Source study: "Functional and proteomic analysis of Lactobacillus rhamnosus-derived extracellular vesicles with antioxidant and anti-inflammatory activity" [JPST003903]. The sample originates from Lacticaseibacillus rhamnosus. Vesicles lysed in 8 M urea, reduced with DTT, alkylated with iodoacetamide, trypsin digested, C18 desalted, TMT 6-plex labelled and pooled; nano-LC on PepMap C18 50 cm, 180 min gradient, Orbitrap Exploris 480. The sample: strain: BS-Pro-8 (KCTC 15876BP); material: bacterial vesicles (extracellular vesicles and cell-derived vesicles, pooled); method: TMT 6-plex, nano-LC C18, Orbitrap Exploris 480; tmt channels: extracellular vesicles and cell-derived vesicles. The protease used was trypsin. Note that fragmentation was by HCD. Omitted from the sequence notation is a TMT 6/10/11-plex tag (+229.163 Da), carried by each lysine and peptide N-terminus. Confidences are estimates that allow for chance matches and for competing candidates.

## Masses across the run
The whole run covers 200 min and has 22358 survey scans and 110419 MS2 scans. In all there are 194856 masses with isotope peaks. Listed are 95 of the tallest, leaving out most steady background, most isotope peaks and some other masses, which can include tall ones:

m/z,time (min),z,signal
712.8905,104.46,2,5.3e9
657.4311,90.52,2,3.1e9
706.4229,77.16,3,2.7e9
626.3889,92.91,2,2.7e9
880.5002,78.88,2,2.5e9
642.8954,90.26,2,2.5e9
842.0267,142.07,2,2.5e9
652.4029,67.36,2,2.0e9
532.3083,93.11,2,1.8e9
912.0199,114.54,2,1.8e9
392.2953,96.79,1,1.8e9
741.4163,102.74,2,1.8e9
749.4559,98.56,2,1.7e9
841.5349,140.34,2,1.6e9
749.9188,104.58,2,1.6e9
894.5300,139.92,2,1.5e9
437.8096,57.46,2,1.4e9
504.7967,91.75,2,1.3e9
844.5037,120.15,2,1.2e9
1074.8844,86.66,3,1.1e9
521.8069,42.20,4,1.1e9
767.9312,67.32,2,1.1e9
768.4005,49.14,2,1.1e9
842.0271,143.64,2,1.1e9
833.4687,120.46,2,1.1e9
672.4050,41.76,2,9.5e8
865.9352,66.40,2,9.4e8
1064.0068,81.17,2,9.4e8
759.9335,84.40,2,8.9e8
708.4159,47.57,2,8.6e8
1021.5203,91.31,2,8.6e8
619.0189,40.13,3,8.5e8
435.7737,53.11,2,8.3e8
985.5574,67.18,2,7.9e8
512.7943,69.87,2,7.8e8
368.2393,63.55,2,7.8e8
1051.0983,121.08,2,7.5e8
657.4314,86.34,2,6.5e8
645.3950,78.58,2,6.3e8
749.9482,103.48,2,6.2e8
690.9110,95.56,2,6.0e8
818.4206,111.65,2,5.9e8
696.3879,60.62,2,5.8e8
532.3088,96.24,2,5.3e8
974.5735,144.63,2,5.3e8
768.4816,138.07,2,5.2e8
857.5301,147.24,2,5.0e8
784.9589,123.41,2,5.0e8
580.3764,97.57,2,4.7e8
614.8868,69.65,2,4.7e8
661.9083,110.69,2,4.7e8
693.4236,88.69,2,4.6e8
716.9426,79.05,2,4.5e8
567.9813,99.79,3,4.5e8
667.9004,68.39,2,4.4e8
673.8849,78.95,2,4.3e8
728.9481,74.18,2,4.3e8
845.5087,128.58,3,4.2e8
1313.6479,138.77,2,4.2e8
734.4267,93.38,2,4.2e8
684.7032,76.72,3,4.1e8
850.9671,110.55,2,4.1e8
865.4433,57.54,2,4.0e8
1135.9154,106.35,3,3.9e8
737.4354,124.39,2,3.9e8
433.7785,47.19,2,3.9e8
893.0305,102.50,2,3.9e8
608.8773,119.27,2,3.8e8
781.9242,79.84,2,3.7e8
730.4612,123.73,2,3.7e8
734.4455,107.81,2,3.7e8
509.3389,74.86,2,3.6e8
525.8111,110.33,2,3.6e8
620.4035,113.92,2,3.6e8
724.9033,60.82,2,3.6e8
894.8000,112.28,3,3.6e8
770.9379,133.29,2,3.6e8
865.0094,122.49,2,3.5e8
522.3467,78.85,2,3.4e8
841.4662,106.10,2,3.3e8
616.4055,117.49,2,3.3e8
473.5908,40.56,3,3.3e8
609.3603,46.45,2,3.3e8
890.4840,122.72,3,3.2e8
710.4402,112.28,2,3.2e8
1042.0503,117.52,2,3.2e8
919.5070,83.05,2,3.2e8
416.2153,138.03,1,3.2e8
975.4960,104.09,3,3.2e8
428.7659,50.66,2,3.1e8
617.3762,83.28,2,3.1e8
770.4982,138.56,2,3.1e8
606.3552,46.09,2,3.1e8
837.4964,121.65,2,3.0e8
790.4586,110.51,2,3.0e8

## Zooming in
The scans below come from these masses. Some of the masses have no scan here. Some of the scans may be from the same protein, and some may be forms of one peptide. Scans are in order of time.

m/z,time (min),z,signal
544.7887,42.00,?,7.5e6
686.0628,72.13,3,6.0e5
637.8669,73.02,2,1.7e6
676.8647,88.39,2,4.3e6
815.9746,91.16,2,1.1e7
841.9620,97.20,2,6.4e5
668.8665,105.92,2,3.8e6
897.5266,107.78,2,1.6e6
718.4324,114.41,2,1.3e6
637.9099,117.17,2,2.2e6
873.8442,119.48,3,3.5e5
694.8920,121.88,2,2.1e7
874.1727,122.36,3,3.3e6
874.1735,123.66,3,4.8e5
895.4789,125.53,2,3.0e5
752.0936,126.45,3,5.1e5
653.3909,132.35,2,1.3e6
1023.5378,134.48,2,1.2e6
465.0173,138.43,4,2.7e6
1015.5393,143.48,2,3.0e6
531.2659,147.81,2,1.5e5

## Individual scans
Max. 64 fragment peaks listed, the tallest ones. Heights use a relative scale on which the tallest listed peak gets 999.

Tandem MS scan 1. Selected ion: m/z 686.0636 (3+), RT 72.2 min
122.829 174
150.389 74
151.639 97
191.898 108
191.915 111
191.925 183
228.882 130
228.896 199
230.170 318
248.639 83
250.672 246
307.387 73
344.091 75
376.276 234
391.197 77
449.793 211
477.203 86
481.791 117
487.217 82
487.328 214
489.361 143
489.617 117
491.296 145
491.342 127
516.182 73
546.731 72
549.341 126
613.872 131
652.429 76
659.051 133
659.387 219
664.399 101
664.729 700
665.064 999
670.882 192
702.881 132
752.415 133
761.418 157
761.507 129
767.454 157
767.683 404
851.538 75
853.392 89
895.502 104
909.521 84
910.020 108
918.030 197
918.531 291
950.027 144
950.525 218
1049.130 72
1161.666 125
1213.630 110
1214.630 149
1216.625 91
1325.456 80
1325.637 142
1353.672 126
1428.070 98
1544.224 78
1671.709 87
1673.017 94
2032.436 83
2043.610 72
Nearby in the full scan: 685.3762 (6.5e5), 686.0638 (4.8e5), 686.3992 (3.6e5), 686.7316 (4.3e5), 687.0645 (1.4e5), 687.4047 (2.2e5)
Candidate: KM(ox)IDAQQDYIK (highly likely, 90%)
From: Aspartate--tRNA ligase (aspS, A0A508Z836)
Interpreted peaks: y1 +K (376.28) | y2 +I (489.36) | y3 +Y (652.43) | y4 +D (767.45) | y5 +Q (895.50) | b4++ (481.79) | b6 +AQ (1161.67) | b8++ +QD (702.88) | precursor-CH4SO+++ (664.73) | intact tag (230.17) | precursor-CH4SO+++ 13C (665.06)

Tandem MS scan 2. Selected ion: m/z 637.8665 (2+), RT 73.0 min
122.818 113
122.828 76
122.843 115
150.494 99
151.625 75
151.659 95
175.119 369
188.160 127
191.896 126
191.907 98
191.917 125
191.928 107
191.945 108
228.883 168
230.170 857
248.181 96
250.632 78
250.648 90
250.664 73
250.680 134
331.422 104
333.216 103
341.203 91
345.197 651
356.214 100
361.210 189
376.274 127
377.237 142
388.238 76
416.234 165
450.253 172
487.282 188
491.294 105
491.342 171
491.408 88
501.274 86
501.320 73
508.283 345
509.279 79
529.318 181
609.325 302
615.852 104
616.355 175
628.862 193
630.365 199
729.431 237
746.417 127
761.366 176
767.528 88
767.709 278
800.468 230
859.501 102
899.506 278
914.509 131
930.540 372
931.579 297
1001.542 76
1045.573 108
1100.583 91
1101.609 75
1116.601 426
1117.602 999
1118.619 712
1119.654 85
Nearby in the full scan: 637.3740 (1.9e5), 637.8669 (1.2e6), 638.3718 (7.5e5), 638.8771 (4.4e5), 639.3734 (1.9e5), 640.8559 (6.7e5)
Candidate: DALTVANSVR (almost certain, 99%)
From: Aspartate--tRNA ligase (aspS, A0A508Z836)
Interpreted peaks: y1 +R (175.12) | y7 (746.42) | y8 +L (859.50) | y9 +A (930.54) | b1 +D (345.20) | b2 +A (416.23) | b3 +L (529.32) | b4 +T (630.37) | b5 +V (729.43) | b6 +A (800.47) | b7 +N (914.51) | b8 +S (1001.54) | a2 (388.24) | a3 (501.32) | precursor-H2O++ (628.86) | intact tag (230.17)

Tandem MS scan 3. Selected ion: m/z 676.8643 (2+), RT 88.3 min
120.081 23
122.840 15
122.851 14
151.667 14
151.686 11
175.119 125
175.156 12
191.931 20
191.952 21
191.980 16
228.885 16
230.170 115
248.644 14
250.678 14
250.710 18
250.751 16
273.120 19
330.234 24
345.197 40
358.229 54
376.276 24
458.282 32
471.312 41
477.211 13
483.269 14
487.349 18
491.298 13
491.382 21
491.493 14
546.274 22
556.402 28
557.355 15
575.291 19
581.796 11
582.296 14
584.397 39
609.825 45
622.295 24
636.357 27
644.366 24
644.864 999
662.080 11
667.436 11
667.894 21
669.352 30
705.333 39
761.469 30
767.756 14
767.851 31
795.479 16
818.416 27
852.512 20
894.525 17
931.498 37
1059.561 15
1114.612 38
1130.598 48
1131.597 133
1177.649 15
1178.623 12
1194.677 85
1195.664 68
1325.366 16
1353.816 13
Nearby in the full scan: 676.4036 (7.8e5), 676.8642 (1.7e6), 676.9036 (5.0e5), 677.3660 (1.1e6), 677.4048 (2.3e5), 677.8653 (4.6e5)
Candidate: QLLM(ox)GAGFDR (highly likely, 90%)
From: Aspartate--tRNA ligase (aspS, A0A508Z836)
Interpreted peaks: y1 +R (175.12) | y6 (622.30) | b1 +Q (358.23) | b2 +L (471.31) | b3 +L (584.40) | y2-NH3 (273.12) | y4-NH3 (477.21) | y7-CH4SO (705.33) | y8-CH4SO (818.42) | y9-CH4SO (931.50) | b4-CH4SO (667.44) | b7-CH4SO (852.51) | b9-CH4SO (1114.61) | a1 (330.23) | a3 (556.40) | precursor-CH4SO++ (644.86) | Imm-F (120.08) | intact tag (230.17)

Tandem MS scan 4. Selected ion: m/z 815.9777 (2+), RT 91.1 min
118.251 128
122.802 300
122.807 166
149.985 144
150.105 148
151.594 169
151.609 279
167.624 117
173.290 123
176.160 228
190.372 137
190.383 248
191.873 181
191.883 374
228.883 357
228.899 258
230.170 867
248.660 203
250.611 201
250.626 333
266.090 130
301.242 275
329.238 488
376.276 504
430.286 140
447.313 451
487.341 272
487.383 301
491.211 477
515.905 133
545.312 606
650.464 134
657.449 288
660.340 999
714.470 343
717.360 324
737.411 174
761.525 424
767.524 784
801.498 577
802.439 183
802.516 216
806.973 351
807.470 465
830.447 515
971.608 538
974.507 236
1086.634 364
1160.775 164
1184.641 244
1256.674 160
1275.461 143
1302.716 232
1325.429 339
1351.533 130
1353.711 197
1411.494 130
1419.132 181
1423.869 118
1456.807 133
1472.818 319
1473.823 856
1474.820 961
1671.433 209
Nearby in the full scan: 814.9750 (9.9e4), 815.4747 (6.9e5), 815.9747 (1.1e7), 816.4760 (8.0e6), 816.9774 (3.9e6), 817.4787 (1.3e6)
Candidate: VTDDGISGPIAK (almost certain, 99%)
From: Aspartate--tRNA ligase (aspS, A0A508Z836)
Interpreted peaks: y1 +K (376.28) | y2 +A (447.31) | y4 +PI (657.45) | y5 +G (714.47) | y6 +S (801.50) | y8 +GI (971.61) | y9 +D (1086.63) | y11 +TD (1302.72) | b1 +V (329.24) | b2 +T (430.29) | b3 +D (545.31) | b4 +D (660.34) | b5 +G (717.36) | b6 +I (830.45) | b8 +SG (974.51) | b10 +PI (1184.64) | a1 (301.24) | precursor-H2O++ (806.97) | intact tag (230.17) | precursor-H2O++ 13C (807.47)

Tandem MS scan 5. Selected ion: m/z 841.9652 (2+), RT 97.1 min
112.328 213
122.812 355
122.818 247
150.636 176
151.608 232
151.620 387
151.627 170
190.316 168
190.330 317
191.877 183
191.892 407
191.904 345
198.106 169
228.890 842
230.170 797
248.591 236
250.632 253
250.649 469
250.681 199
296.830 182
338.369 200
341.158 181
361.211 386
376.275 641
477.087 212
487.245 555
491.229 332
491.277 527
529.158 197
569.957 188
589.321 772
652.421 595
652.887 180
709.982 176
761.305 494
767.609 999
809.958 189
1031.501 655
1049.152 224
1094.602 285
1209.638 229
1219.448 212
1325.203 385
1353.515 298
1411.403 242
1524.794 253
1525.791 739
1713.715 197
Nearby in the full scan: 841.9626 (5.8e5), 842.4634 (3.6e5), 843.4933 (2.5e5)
Candidate: MIDAQQDYIK (more likely than not, 75%)
From: Aspartate--tRNA ligase (aspS, A0A508Z836), if the peptide is right
Interpreted peaks: y1 +K (376.28) | y3 +YI (652.42) | y7 (1094.60) | y8 +D (1209.64) | b1 +M (361.21) | b3 +ID (589.32) | b7 (1031.50) | intact tag (230.17)

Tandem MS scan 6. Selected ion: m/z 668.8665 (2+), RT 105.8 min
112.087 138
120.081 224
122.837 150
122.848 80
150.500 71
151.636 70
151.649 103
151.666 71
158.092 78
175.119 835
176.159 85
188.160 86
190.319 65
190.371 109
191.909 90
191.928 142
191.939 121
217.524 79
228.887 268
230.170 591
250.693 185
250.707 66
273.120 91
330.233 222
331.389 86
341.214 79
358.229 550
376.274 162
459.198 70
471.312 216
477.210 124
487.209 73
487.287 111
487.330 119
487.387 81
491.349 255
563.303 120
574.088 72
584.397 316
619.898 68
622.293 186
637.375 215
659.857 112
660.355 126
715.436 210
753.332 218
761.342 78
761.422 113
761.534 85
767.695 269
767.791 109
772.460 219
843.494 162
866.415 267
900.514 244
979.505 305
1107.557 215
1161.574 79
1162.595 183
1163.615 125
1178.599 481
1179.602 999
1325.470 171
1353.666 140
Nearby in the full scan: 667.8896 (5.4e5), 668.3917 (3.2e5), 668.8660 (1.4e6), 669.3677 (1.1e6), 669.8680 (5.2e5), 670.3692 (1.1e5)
Against scan 3, the neutral mass is about 16.00 Da lighter. The peaks in common include that scan's b1, b2, b3, y1 and y6.
Candidate: QLLMGAGFDR (almost certain, 99%)
From: Aspartate--tRNA ligase (aspS, A0A508Z836)
Interpreted peaks: y1 +R (175.12) | y6 (622.29) | y7 +M (753.33) | y8 +L (866.42) | y9 +L (979.51) | b1 +Q (358.23) | b2 +L (471.31) | b3 +L (584.40) | b4 +M (715.44) | b5 +G (772.46) | b6 +A (843.49) | b7 +G (900.51) | y1-NH3 (158.09) | y2-NH3 (273.12) | y4-NH3 (477.21) | a1 (330.23) | precursor-H2O++ (659.86) | precursor-NH3++ (660.36) | Imm-R-NH3 (112.09) | Imm-F (120.08) | intact tag (230.17)

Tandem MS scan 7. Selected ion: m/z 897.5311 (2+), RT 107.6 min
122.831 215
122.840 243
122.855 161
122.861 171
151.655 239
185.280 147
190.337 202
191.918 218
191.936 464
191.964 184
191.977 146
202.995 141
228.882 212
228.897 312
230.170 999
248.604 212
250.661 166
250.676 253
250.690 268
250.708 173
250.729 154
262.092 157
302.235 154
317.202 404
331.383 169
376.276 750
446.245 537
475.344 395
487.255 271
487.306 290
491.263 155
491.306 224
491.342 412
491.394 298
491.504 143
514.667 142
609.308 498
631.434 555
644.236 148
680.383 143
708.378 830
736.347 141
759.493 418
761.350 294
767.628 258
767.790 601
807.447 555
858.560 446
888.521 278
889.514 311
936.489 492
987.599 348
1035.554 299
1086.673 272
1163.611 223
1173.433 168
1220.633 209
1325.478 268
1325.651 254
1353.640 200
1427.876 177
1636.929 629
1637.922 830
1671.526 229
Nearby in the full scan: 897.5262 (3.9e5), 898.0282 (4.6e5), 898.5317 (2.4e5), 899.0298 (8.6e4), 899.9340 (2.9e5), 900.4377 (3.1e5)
Candidate: SEYVVEVQGVVK (highly likely, 90%)
From: Aspartate--tRNA ligase (aspS, A0A508Z836)
Interpreted peaks: y1 +K (376.28) | y2 +V (475.34) | y4 +GV (631.43) | y5 +Q (759.49) | y6 +V (858.56) | y7 +E (987.60) | y8 +V (1086.67) | b1 +S (317.20) | b2 +E (446.25) | b3 +Y (609.31) | b4 +V (708.38) | b5 +V (807.45) | b6 +E (936.49) | b7 +V (1035.55) | b8 +Q (1163.61) | b9 +G (1220.63) | a4 (680.38) | precursor-H2O++ (888.52) | intact tag (230.17)

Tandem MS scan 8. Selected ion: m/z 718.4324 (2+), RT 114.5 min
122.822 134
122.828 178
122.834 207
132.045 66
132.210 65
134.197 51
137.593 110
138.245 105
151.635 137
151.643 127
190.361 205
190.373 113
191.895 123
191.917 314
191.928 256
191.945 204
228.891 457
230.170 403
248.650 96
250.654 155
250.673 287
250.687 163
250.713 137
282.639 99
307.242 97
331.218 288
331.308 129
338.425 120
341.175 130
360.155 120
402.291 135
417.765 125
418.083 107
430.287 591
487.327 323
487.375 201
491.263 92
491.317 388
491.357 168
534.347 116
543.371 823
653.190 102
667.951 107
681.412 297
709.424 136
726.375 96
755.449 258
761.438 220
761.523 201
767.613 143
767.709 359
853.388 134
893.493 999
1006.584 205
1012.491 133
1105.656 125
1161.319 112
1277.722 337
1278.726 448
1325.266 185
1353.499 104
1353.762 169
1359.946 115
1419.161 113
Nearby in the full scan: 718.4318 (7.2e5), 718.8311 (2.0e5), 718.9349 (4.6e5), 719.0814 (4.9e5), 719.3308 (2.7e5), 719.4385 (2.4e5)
Candidate: TVLPDFTGK (almost certain, 99%)
From: SAM-dependent methyltransferase (BWR10_02405, A0A807RQY0)
Interpreted peaks: y3 +TGK (534.35) | y4 +F (681.41) | y6 +PD (893.49) | y7 +L (1006.58) | y8 +V (1105.66) | b1 +T (331.22) | b2 +V (430.29) | b3 +L (543.37) | b5 +PD (755.45) | a2 (402.29) | precursor-H2O++ (709.42) | internal PDF (360.16) | intact tag (230.17)

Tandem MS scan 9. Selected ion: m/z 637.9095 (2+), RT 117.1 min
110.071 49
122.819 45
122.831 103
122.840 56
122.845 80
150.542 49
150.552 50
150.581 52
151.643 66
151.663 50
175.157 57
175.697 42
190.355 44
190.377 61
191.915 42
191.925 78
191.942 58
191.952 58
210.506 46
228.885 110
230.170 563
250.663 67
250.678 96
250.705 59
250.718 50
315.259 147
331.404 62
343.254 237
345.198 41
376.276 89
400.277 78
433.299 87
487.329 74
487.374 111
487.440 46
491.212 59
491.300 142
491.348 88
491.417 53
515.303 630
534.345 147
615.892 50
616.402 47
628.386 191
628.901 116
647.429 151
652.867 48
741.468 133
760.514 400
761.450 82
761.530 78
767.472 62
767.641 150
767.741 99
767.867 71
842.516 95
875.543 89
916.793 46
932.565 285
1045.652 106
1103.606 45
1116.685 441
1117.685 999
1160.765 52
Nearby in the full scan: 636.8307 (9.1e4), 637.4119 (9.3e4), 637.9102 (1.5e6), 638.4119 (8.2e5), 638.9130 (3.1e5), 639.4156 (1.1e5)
Candidate: IGDILTGK (almost certain, 99%)
From: S1 RNA-binding domain-containing protein (E6L36_10905, A0AB74IE20)
Interpreted peaks: y1 +K (376.28) | y2 +G (433.30) | y3 +T (534.35) | y4 +L (647.43) | y5 +I (760.51) | y6 +D (875.54) | y7 +G (932.57) | b1 +I (343.25) | b2 +G (400.28) | b3 +D (515.30) | b4 +I (628.39) | b5 +L (741.47) | b6 +T (842.52) | a1 (315.26) | precursor-H2O++ (628.90) | intact tag (230.17)

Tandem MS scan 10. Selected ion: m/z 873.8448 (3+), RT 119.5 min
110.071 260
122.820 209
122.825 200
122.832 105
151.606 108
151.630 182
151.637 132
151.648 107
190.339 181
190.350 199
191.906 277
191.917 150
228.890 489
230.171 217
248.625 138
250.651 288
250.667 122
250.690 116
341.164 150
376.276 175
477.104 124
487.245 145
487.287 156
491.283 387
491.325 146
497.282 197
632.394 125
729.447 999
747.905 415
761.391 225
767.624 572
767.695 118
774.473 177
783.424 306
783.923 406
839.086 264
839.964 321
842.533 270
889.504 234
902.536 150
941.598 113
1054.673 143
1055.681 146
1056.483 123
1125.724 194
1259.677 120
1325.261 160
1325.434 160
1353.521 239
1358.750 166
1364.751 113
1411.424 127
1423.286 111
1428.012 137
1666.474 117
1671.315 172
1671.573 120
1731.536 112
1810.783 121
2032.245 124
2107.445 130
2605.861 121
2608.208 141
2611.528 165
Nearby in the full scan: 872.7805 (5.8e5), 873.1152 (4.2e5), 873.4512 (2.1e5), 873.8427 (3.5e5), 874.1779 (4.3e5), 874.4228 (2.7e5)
Candidate: VFAGAVQNGGQVHAIVLPGGAAK (highly likely, 90%)
From: Aspartate--tRNA ligase (aspS, A0A508Z836)
Interpreted peaks: y1 +K (376.28) | y5 (632.39) | y6 +P (729.45) | y7 +L (842.53) | y8 +V (941.60) | y9 +I (1054.67) | y10 +A (1125.72) | b6 (774.47) | b7 +Q (902.54) | b13++ (747.91) | b14++ +A (783.42) | b15++ +I (839.96) | b16++ +V (889.50) | Imm-H (110.07) | intact tag (230.17) | b14++ 13C (783.92) | y9 13C (1055.68)

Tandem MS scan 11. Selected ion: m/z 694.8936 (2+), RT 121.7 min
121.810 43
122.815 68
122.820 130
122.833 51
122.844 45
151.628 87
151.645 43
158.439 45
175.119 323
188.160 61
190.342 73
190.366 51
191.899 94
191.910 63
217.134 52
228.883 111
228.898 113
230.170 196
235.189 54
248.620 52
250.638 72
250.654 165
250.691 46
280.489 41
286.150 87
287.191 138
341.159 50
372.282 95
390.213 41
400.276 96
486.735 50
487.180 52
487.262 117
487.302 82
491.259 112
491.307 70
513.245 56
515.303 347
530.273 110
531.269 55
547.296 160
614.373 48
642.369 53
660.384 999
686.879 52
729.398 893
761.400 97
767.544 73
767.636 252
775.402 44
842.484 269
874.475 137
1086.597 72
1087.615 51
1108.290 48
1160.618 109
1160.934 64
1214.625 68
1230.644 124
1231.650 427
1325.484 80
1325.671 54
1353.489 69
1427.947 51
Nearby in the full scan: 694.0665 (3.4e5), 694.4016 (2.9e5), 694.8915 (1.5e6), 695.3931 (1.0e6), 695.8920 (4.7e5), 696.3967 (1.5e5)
Candidate: GIDVDLPFQR (almost certain, 99%)
From: Aspartate--tRNA ligase (aspS, A0A508Z836)
Interpreted peaks: y1 +R (175.12) | y4 +PFQ (547.30) | y5 +L (660.38) | y6 +D (775.40) | y7 +V (874.48) | b1 +G (287.19) | b2 +I (400.28) | b3 +D (515.30) | b4 +V (614.37) | b5 +D (729.40) | b6 +L (842.48) | b8 +PF (1086.60) | y2-NH3 (286.15) | y4-NH3 (530.27) | a2 (372.28) | a3 (487.30) | intact tag (230.17)

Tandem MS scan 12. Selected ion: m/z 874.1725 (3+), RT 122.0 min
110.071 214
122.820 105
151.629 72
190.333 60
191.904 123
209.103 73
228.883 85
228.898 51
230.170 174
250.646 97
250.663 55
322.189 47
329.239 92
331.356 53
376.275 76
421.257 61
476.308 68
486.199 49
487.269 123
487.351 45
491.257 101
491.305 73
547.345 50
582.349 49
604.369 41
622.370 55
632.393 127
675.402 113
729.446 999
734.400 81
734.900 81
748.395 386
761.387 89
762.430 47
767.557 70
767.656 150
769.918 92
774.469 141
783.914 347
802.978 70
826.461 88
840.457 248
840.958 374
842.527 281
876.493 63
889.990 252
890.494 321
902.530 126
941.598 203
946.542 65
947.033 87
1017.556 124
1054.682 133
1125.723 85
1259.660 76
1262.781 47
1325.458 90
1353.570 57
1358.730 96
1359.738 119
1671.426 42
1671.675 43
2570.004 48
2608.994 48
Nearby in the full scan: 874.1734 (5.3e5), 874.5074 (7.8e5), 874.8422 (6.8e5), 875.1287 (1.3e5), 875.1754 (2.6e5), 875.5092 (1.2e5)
Against scan 10, the neutral mass is about 0.98 Da heavier. The peaks in common include that scan's b7, y1, y5, y6, y7, y8, y9 and y10. Moved by the same mass, divided by the ion's charge: that scan's b13++ to 748.40, b14++ to 783.91, b15++ to 840.46, b16++ to 889.99.
Candidate: VFAGAVQN(deam)GGQVHAIVLPGGAAK (almost certain, 98%)
From: Aspartate--tRNA ligase (aspS, A0A508Z836)
Interpreted peaks: y1 +K (376.28) | y5 (632.39) | y6 +P (729.45) | y7 +L (842.53) | y8 +V (941.60) | y9 +I (1054.68) | y10 +A (1125.72) | y11 +H (1262.78) | b1 +V (329.24) | b2 +F (476.31) | b3 +A (547.35) | b4 +G (604.37) | b5 +A (675.40) | b6 +V (774.47) | b7 +Q (902.53) | b8 +N(deam) (1017.56) | b11 +GGQ (1259.66) | b12 +V (1358.73) | b13++ +H (748.40) | b14++ +A (783.91) | b15++ +I (840.46) | b16++ +V (889.99) | b17++ +L (946.54) | internal HA (209.10) | internal HAI (322.19) | internal VHAI (421.26) | Imm-H (110.07) | intact tag (230.17) | b15++ 13C (840.96) | b16++ 13C (890.49) | b12 13C (1359.74)

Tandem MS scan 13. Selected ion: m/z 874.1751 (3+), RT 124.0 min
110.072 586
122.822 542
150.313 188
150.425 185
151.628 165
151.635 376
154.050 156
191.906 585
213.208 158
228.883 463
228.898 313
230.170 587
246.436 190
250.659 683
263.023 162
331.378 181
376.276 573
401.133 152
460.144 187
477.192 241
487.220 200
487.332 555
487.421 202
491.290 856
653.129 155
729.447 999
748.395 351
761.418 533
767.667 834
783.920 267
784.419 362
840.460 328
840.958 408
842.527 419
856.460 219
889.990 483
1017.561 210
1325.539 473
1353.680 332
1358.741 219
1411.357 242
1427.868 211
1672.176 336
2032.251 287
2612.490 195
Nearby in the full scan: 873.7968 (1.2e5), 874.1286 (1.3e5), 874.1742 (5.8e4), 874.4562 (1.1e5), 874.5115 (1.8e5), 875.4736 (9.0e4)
The same precursor as scan 12, but 2 min later. Recurring here: that scan's b12, b13++, b14++, b15++, b16++, y1, y6 and y7.
Candidate: VFAGAVQN(deam)GGQVHAIVLPGGAAK (highly likely, 85%)
From: Aspartate--tRNA ligase (aspS, A0A508Z836)
Interpreted peaks: y1 +K (376.28) | y6 (729.45) | y7 +L (842.53) | b8 (1017.56) | b12 (1358.74) | b13++ +H (748.40) | b14++ +A (783.92) | b15++ +I (840.46) | b16++ +V (889.99) | Imm-H (110.07) | intact tag (230.17) | b14++ 13C (784.42) | b15++ 13C (840.96)

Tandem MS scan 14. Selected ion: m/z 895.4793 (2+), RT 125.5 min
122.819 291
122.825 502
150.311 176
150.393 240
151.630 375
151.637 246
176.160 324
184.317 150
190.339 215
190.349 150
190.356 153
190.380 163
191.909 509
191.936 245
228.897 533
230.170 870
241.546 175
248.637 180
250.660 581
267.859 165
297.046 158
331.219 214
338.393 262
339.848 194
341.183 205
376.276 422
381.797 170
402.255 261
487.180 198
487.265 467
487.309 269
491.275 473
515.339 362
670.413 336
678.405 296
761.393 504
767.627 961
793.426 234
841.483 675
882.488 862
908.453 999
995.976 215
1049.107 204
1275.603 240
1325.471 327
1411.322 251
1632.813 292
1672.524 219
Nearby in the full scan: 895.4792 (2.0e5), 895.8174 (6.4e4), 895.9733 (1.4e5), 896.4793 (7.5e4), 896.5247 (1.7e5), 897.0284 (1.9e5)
Candidate: TAIYDDPDFFK (almost certain, 99%)
From: SAM-dependent methyltransferase (BWR10_02405, A0A807RQY0)
Interpreted peaks: y1 +K (376.28) | y3 +FF (670.41) | y5 +PD (882.49) | y8 +YDD (1275.60) | b1 +T (331.22) | b2 +A (402.26) | b3 +I (515.34) | b4 +Y (678.41) | b5 +D (793.43) | b6 +D (908.45) | intact tag (230.17)

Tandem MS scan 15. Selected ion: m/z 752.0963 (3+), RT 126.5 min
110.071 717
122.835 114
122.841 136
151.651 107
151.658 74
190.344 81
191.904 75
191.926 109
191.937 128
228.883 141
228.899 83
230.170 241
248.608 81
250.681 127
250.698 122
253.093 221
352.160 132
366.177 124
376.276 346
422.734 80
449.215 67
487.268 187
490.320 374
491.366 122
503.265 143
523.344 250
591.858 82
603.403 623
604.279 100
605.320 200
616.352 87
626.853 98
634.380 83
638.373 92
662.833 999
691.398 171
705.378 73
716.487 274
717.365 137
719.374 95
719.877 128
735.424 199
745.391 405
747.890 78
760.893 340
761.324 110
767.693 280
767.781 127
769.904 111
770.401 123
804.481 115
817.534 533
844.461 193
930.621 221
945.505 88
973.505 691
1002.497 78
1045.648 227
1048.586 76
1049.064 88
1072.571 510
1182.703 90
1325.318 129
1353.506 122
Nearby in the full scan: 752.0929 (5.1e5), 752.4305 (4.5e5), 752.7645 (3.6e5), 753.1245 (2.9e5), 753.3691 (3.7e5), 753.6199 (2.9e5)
Candidate: TGDIEVEVHDITILNK (almost certain, 99%)
From: Aspartate--tRNA ligase (aspS, A0A508Z836)
Interpreted peaks: y1 +K (376.28) | y2 +N (490.32) | y3 +L (603.40) | y4 +I (716.49) | y5 +T (817.53) | y6 +I (930.62) | y7 +D (1045.65) | y8 +H (1182.70) | y8++ (591.86) | b3 +TGD (503.27) | b4 +I (616.35) | b5 +E (745.39) | b6 +V (844.46) | b7 +E (973.51) | b8 +V (1072.57) | b9++ +H (605.32) | b10++ +D (662.83) | b11++ +I (719.37) | b12++ +T (769.90) | b12-H2O++ (760.89) | a7 (945.51) | internal HD (253.09) | internal VHD (352.16) | internal EVH (366.18) | Imm-H (110.07) | intact tag (230.17) | b11++ 13C (719.88) | b12++ 13C (770.40)

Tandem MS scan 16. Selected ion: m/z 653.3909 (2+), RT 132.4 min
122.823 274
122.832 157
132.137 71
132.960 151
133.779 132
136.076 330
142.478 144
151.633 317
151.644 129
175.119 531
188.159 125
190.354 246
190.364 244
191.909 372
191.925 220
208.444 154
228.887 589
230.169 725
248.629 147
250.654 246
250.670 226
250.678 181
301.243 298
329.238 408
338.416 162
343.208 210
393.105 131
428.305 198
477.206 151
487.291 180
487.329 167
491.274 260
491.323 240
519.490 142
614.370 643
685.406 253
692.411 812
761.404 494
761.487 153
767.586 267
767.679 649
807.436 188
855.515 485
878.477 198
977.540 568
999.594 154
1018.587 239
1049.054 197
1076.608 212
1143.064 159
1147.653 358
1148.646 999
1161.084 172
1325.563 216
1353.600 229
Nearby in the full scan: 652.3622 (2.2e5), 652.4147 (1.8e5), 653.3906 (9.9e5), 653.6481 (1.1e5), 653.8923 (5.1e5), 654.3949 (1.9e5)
Candidate: VVADALGYLR (almost certain, 99%)
From: Aspartate--tRNA ligase (aspS, A0A508Z836)
Interpreted peaks: y1 +R (175.12) | y6 (692.41) | y7 +D (807.44) | y8 +A (878.48) | y9 +V (977.54) | b1 +V (329.24) | b2 +V (428.31) | b4 +AD (614.37) | b5 +A (685.41) | b7 +LG (855.52) | b8 +Y (1018.59) | a1 (301.24) | Imm-Y (136.08) | intact tag (230.17)

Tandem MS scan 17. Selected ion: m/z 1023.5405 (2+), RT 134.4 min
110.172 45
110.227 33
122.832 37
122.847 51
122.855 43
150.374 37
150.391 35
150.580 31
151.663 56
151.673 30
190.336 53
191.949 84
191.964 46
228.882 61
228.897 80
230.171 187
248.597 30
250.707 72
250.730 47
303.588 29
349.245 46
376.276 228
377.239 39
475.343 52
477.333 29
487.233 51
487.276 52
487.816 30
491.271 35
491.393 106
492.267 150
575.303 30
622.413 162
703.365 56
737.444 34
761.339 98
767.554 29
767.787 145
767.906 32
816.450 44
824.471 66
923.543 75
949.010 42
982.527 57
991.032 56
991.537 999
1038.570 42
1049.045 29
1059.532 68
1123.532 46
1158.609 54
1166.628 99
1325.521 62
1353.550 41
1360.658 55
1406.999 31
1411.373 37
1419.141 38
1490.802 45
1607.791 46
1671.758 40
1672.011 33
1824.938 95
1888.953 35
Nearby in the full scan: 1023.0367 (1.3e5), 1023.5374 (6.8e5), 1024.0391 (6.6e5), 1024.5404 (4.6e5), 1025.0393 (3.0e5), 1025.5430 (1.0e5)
Candidate: FDM(ox)QIQDVSDFVK (almost certain, 99%)
From: Aspartate--tRNA ligase (aspS, A0A508Z836)
Interpreted peaks: y1 +K (376.28) | y2 +V (475.34) | y3 +F (622.41) | y4 +D (737.44) | y5 +S (824.47) | y6 +V (923.54) | y7 +D (1038.57) | y8 +Q (1166.63) | b1 +F (377.24) | b2 +D (492.27) | b7 (1123.53) | y8-NH3++ (575.30) | y11-CH4SO (1490.80) | b4-CH4SO (703.37) | b5-CH4SO (816.45) | b7-CH4SO (1059.53) | b8-CH4SO (1158.61) | b10-CH4SO (1360.66) | a1 (349.25) | precursor-CH4SO++ (991.54) | intact tag (230.17)

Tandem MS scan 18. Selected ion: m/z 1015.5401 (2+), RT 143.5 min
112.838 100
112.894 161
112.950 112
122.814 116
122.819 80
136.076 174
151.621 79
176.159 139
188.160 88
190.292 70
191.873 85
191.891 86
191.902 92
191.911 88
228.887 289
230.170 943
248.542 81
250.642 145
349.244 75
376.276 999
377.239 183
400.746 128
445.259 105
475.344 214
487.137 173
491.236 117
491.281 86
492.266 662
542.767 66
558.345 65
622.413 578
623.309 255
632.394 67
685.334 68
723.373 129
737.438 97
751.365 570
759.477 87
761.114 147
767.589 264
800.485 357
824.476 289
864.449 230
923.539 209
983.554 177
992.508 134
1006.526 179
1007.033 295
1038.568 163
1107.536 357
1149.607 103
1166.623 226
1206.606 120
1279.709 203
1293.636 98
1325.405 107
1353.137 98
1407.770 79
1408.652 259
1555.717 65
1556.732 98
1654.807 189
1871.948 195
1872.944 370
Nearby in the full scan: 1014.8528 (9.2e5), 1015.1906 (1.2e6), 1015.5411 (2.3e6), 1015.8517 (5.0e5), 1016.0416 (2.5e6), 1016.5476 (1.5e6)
Compared with scan 17, this peptide measures about 16.00 Da lighter. Recurring here: scan 17's y1, y2, y3, y4, y5, y6, y7 and y8. Shifted by that mass: scan 17's b7 to 1107.54.
Candidate: FDMQIQDVSDFVK (almost certain, 99%)
From: Aspartate--tRNA ligase (aspS, A0A508Z836)
Interpreted peaks: y1 +K (376.28) | y2 +V (475.34) | y3 +F (622.41) | y4 +D (737.44) | y5 +S (824.48) | y6 +V (923.54) | y7 +D (1038.57) | y8 +Q (1166.62) | y9 +I (1279.71) | y10 +Q (1407.77) | b1 +F (377.24) | b2 +D (492.27) | b3 +M (623.31) | b4 +Q (751.37) | b5 +I (864.45) | b6 +Q (992.51) | b7 +D (1107.54) | b8 +V (1206.61) | b9 +S (1293.64) | b10 +D (1408.65) | b11 +F (1555.72) | b12 +V (1654.81) | y8-NH3 (1149.61) | a1 (349.24) | a4 (723.37) | precursor-H2O++ (1006.53) | precursor-NH3++ (1007.03) | intact tag (230.17) | b11 13C (1556.73)

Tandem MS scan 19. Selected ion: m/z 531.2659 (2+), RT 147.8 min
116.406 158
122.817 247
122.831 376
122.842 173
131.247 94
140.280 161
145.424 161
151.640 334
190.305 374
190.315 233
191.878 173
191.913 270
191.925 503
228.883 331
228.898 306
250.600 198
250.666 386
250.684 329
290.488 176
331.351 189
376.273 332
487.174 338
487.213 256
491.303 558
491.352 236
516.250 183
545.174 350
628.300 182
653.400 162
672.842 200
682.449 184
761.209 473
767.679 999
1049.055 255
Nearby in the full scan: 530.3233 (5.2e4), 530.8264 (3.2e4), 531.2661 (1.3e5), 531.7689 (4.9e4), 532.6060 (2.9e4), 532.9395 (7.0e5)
Candidate: no confident match

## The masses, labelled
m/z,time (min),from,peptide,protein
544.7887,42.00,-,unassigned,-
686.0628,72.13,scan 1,KM(ox)IDAQQDYIK,aspS
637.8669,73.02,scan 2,DALTVANSVR,aspS
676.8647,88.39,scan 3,QLLM(ox)GAGFDR,aspS
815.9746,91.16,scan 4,VTDDGISGPIAK,aspS
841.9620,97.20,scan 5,MIDAQQDYIK (uncertain),"aspS, if the peptide is right"
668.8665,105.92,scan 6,QLLMGAGFDR,aspS
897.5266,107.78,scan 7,SEYVVEVQGVVK,aspS
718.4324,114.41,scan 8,TVLPDFTGK,SAM-dependent methyltransferase (A0A807RQY0)
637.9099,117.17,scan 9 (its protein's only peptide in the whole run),IGDILTGK,S1 RNA-binding domain-containing protein (A0AB74IE20) (rests on one peptide)
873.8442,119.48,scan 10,VFAGAVQNGGQVHAIVLPGGAAK,aspS
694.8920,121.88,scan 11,GIDVDLPFQR,aspS
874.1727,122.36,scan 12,VFAGAVQN(deam)GGQVHAIVLPGGAAK,aspS
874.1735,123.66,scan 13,VFAGAVQN(deam)GGQVHAIVLPGGAAK,aspS
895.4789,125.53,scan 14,TAIYDDPDFFK,SAM-dependent methyltransferase (A0A807RQY0)
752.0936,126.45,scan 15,TGDIEVEVHDITILNK,aspS
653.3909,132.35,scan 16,VVADALGYLR,aspS
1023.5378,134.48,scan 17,FDM(ox)QIQDVSDFVK,aspS
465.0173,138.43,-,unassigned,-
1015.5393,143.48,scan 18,FDMQIQDVSDFVK,aspS
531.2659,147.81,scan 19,unassigned,-

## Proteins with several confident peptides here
- Scans 1, 2, 3, 4, 6, 7, 10, 11, 12, 13, 15, 16, 17 and 18: 10 peptides of Aspartate--tRNA ligase (aspS, A0A508Z836). These scans cover residues 58-79, 92-107, 204-213, 266-275, 294-306, 312-334, 338-348, 360-371 and 400-409 of its 601 residues. Scan 5 may belong here too.
- Scans 8 and 14: 2 peptides of SAM-dependent methyltransferase (BWR10_02405, A0A807RQY0). These scans cover residues 2-12 and 35-43 of its 244 residues.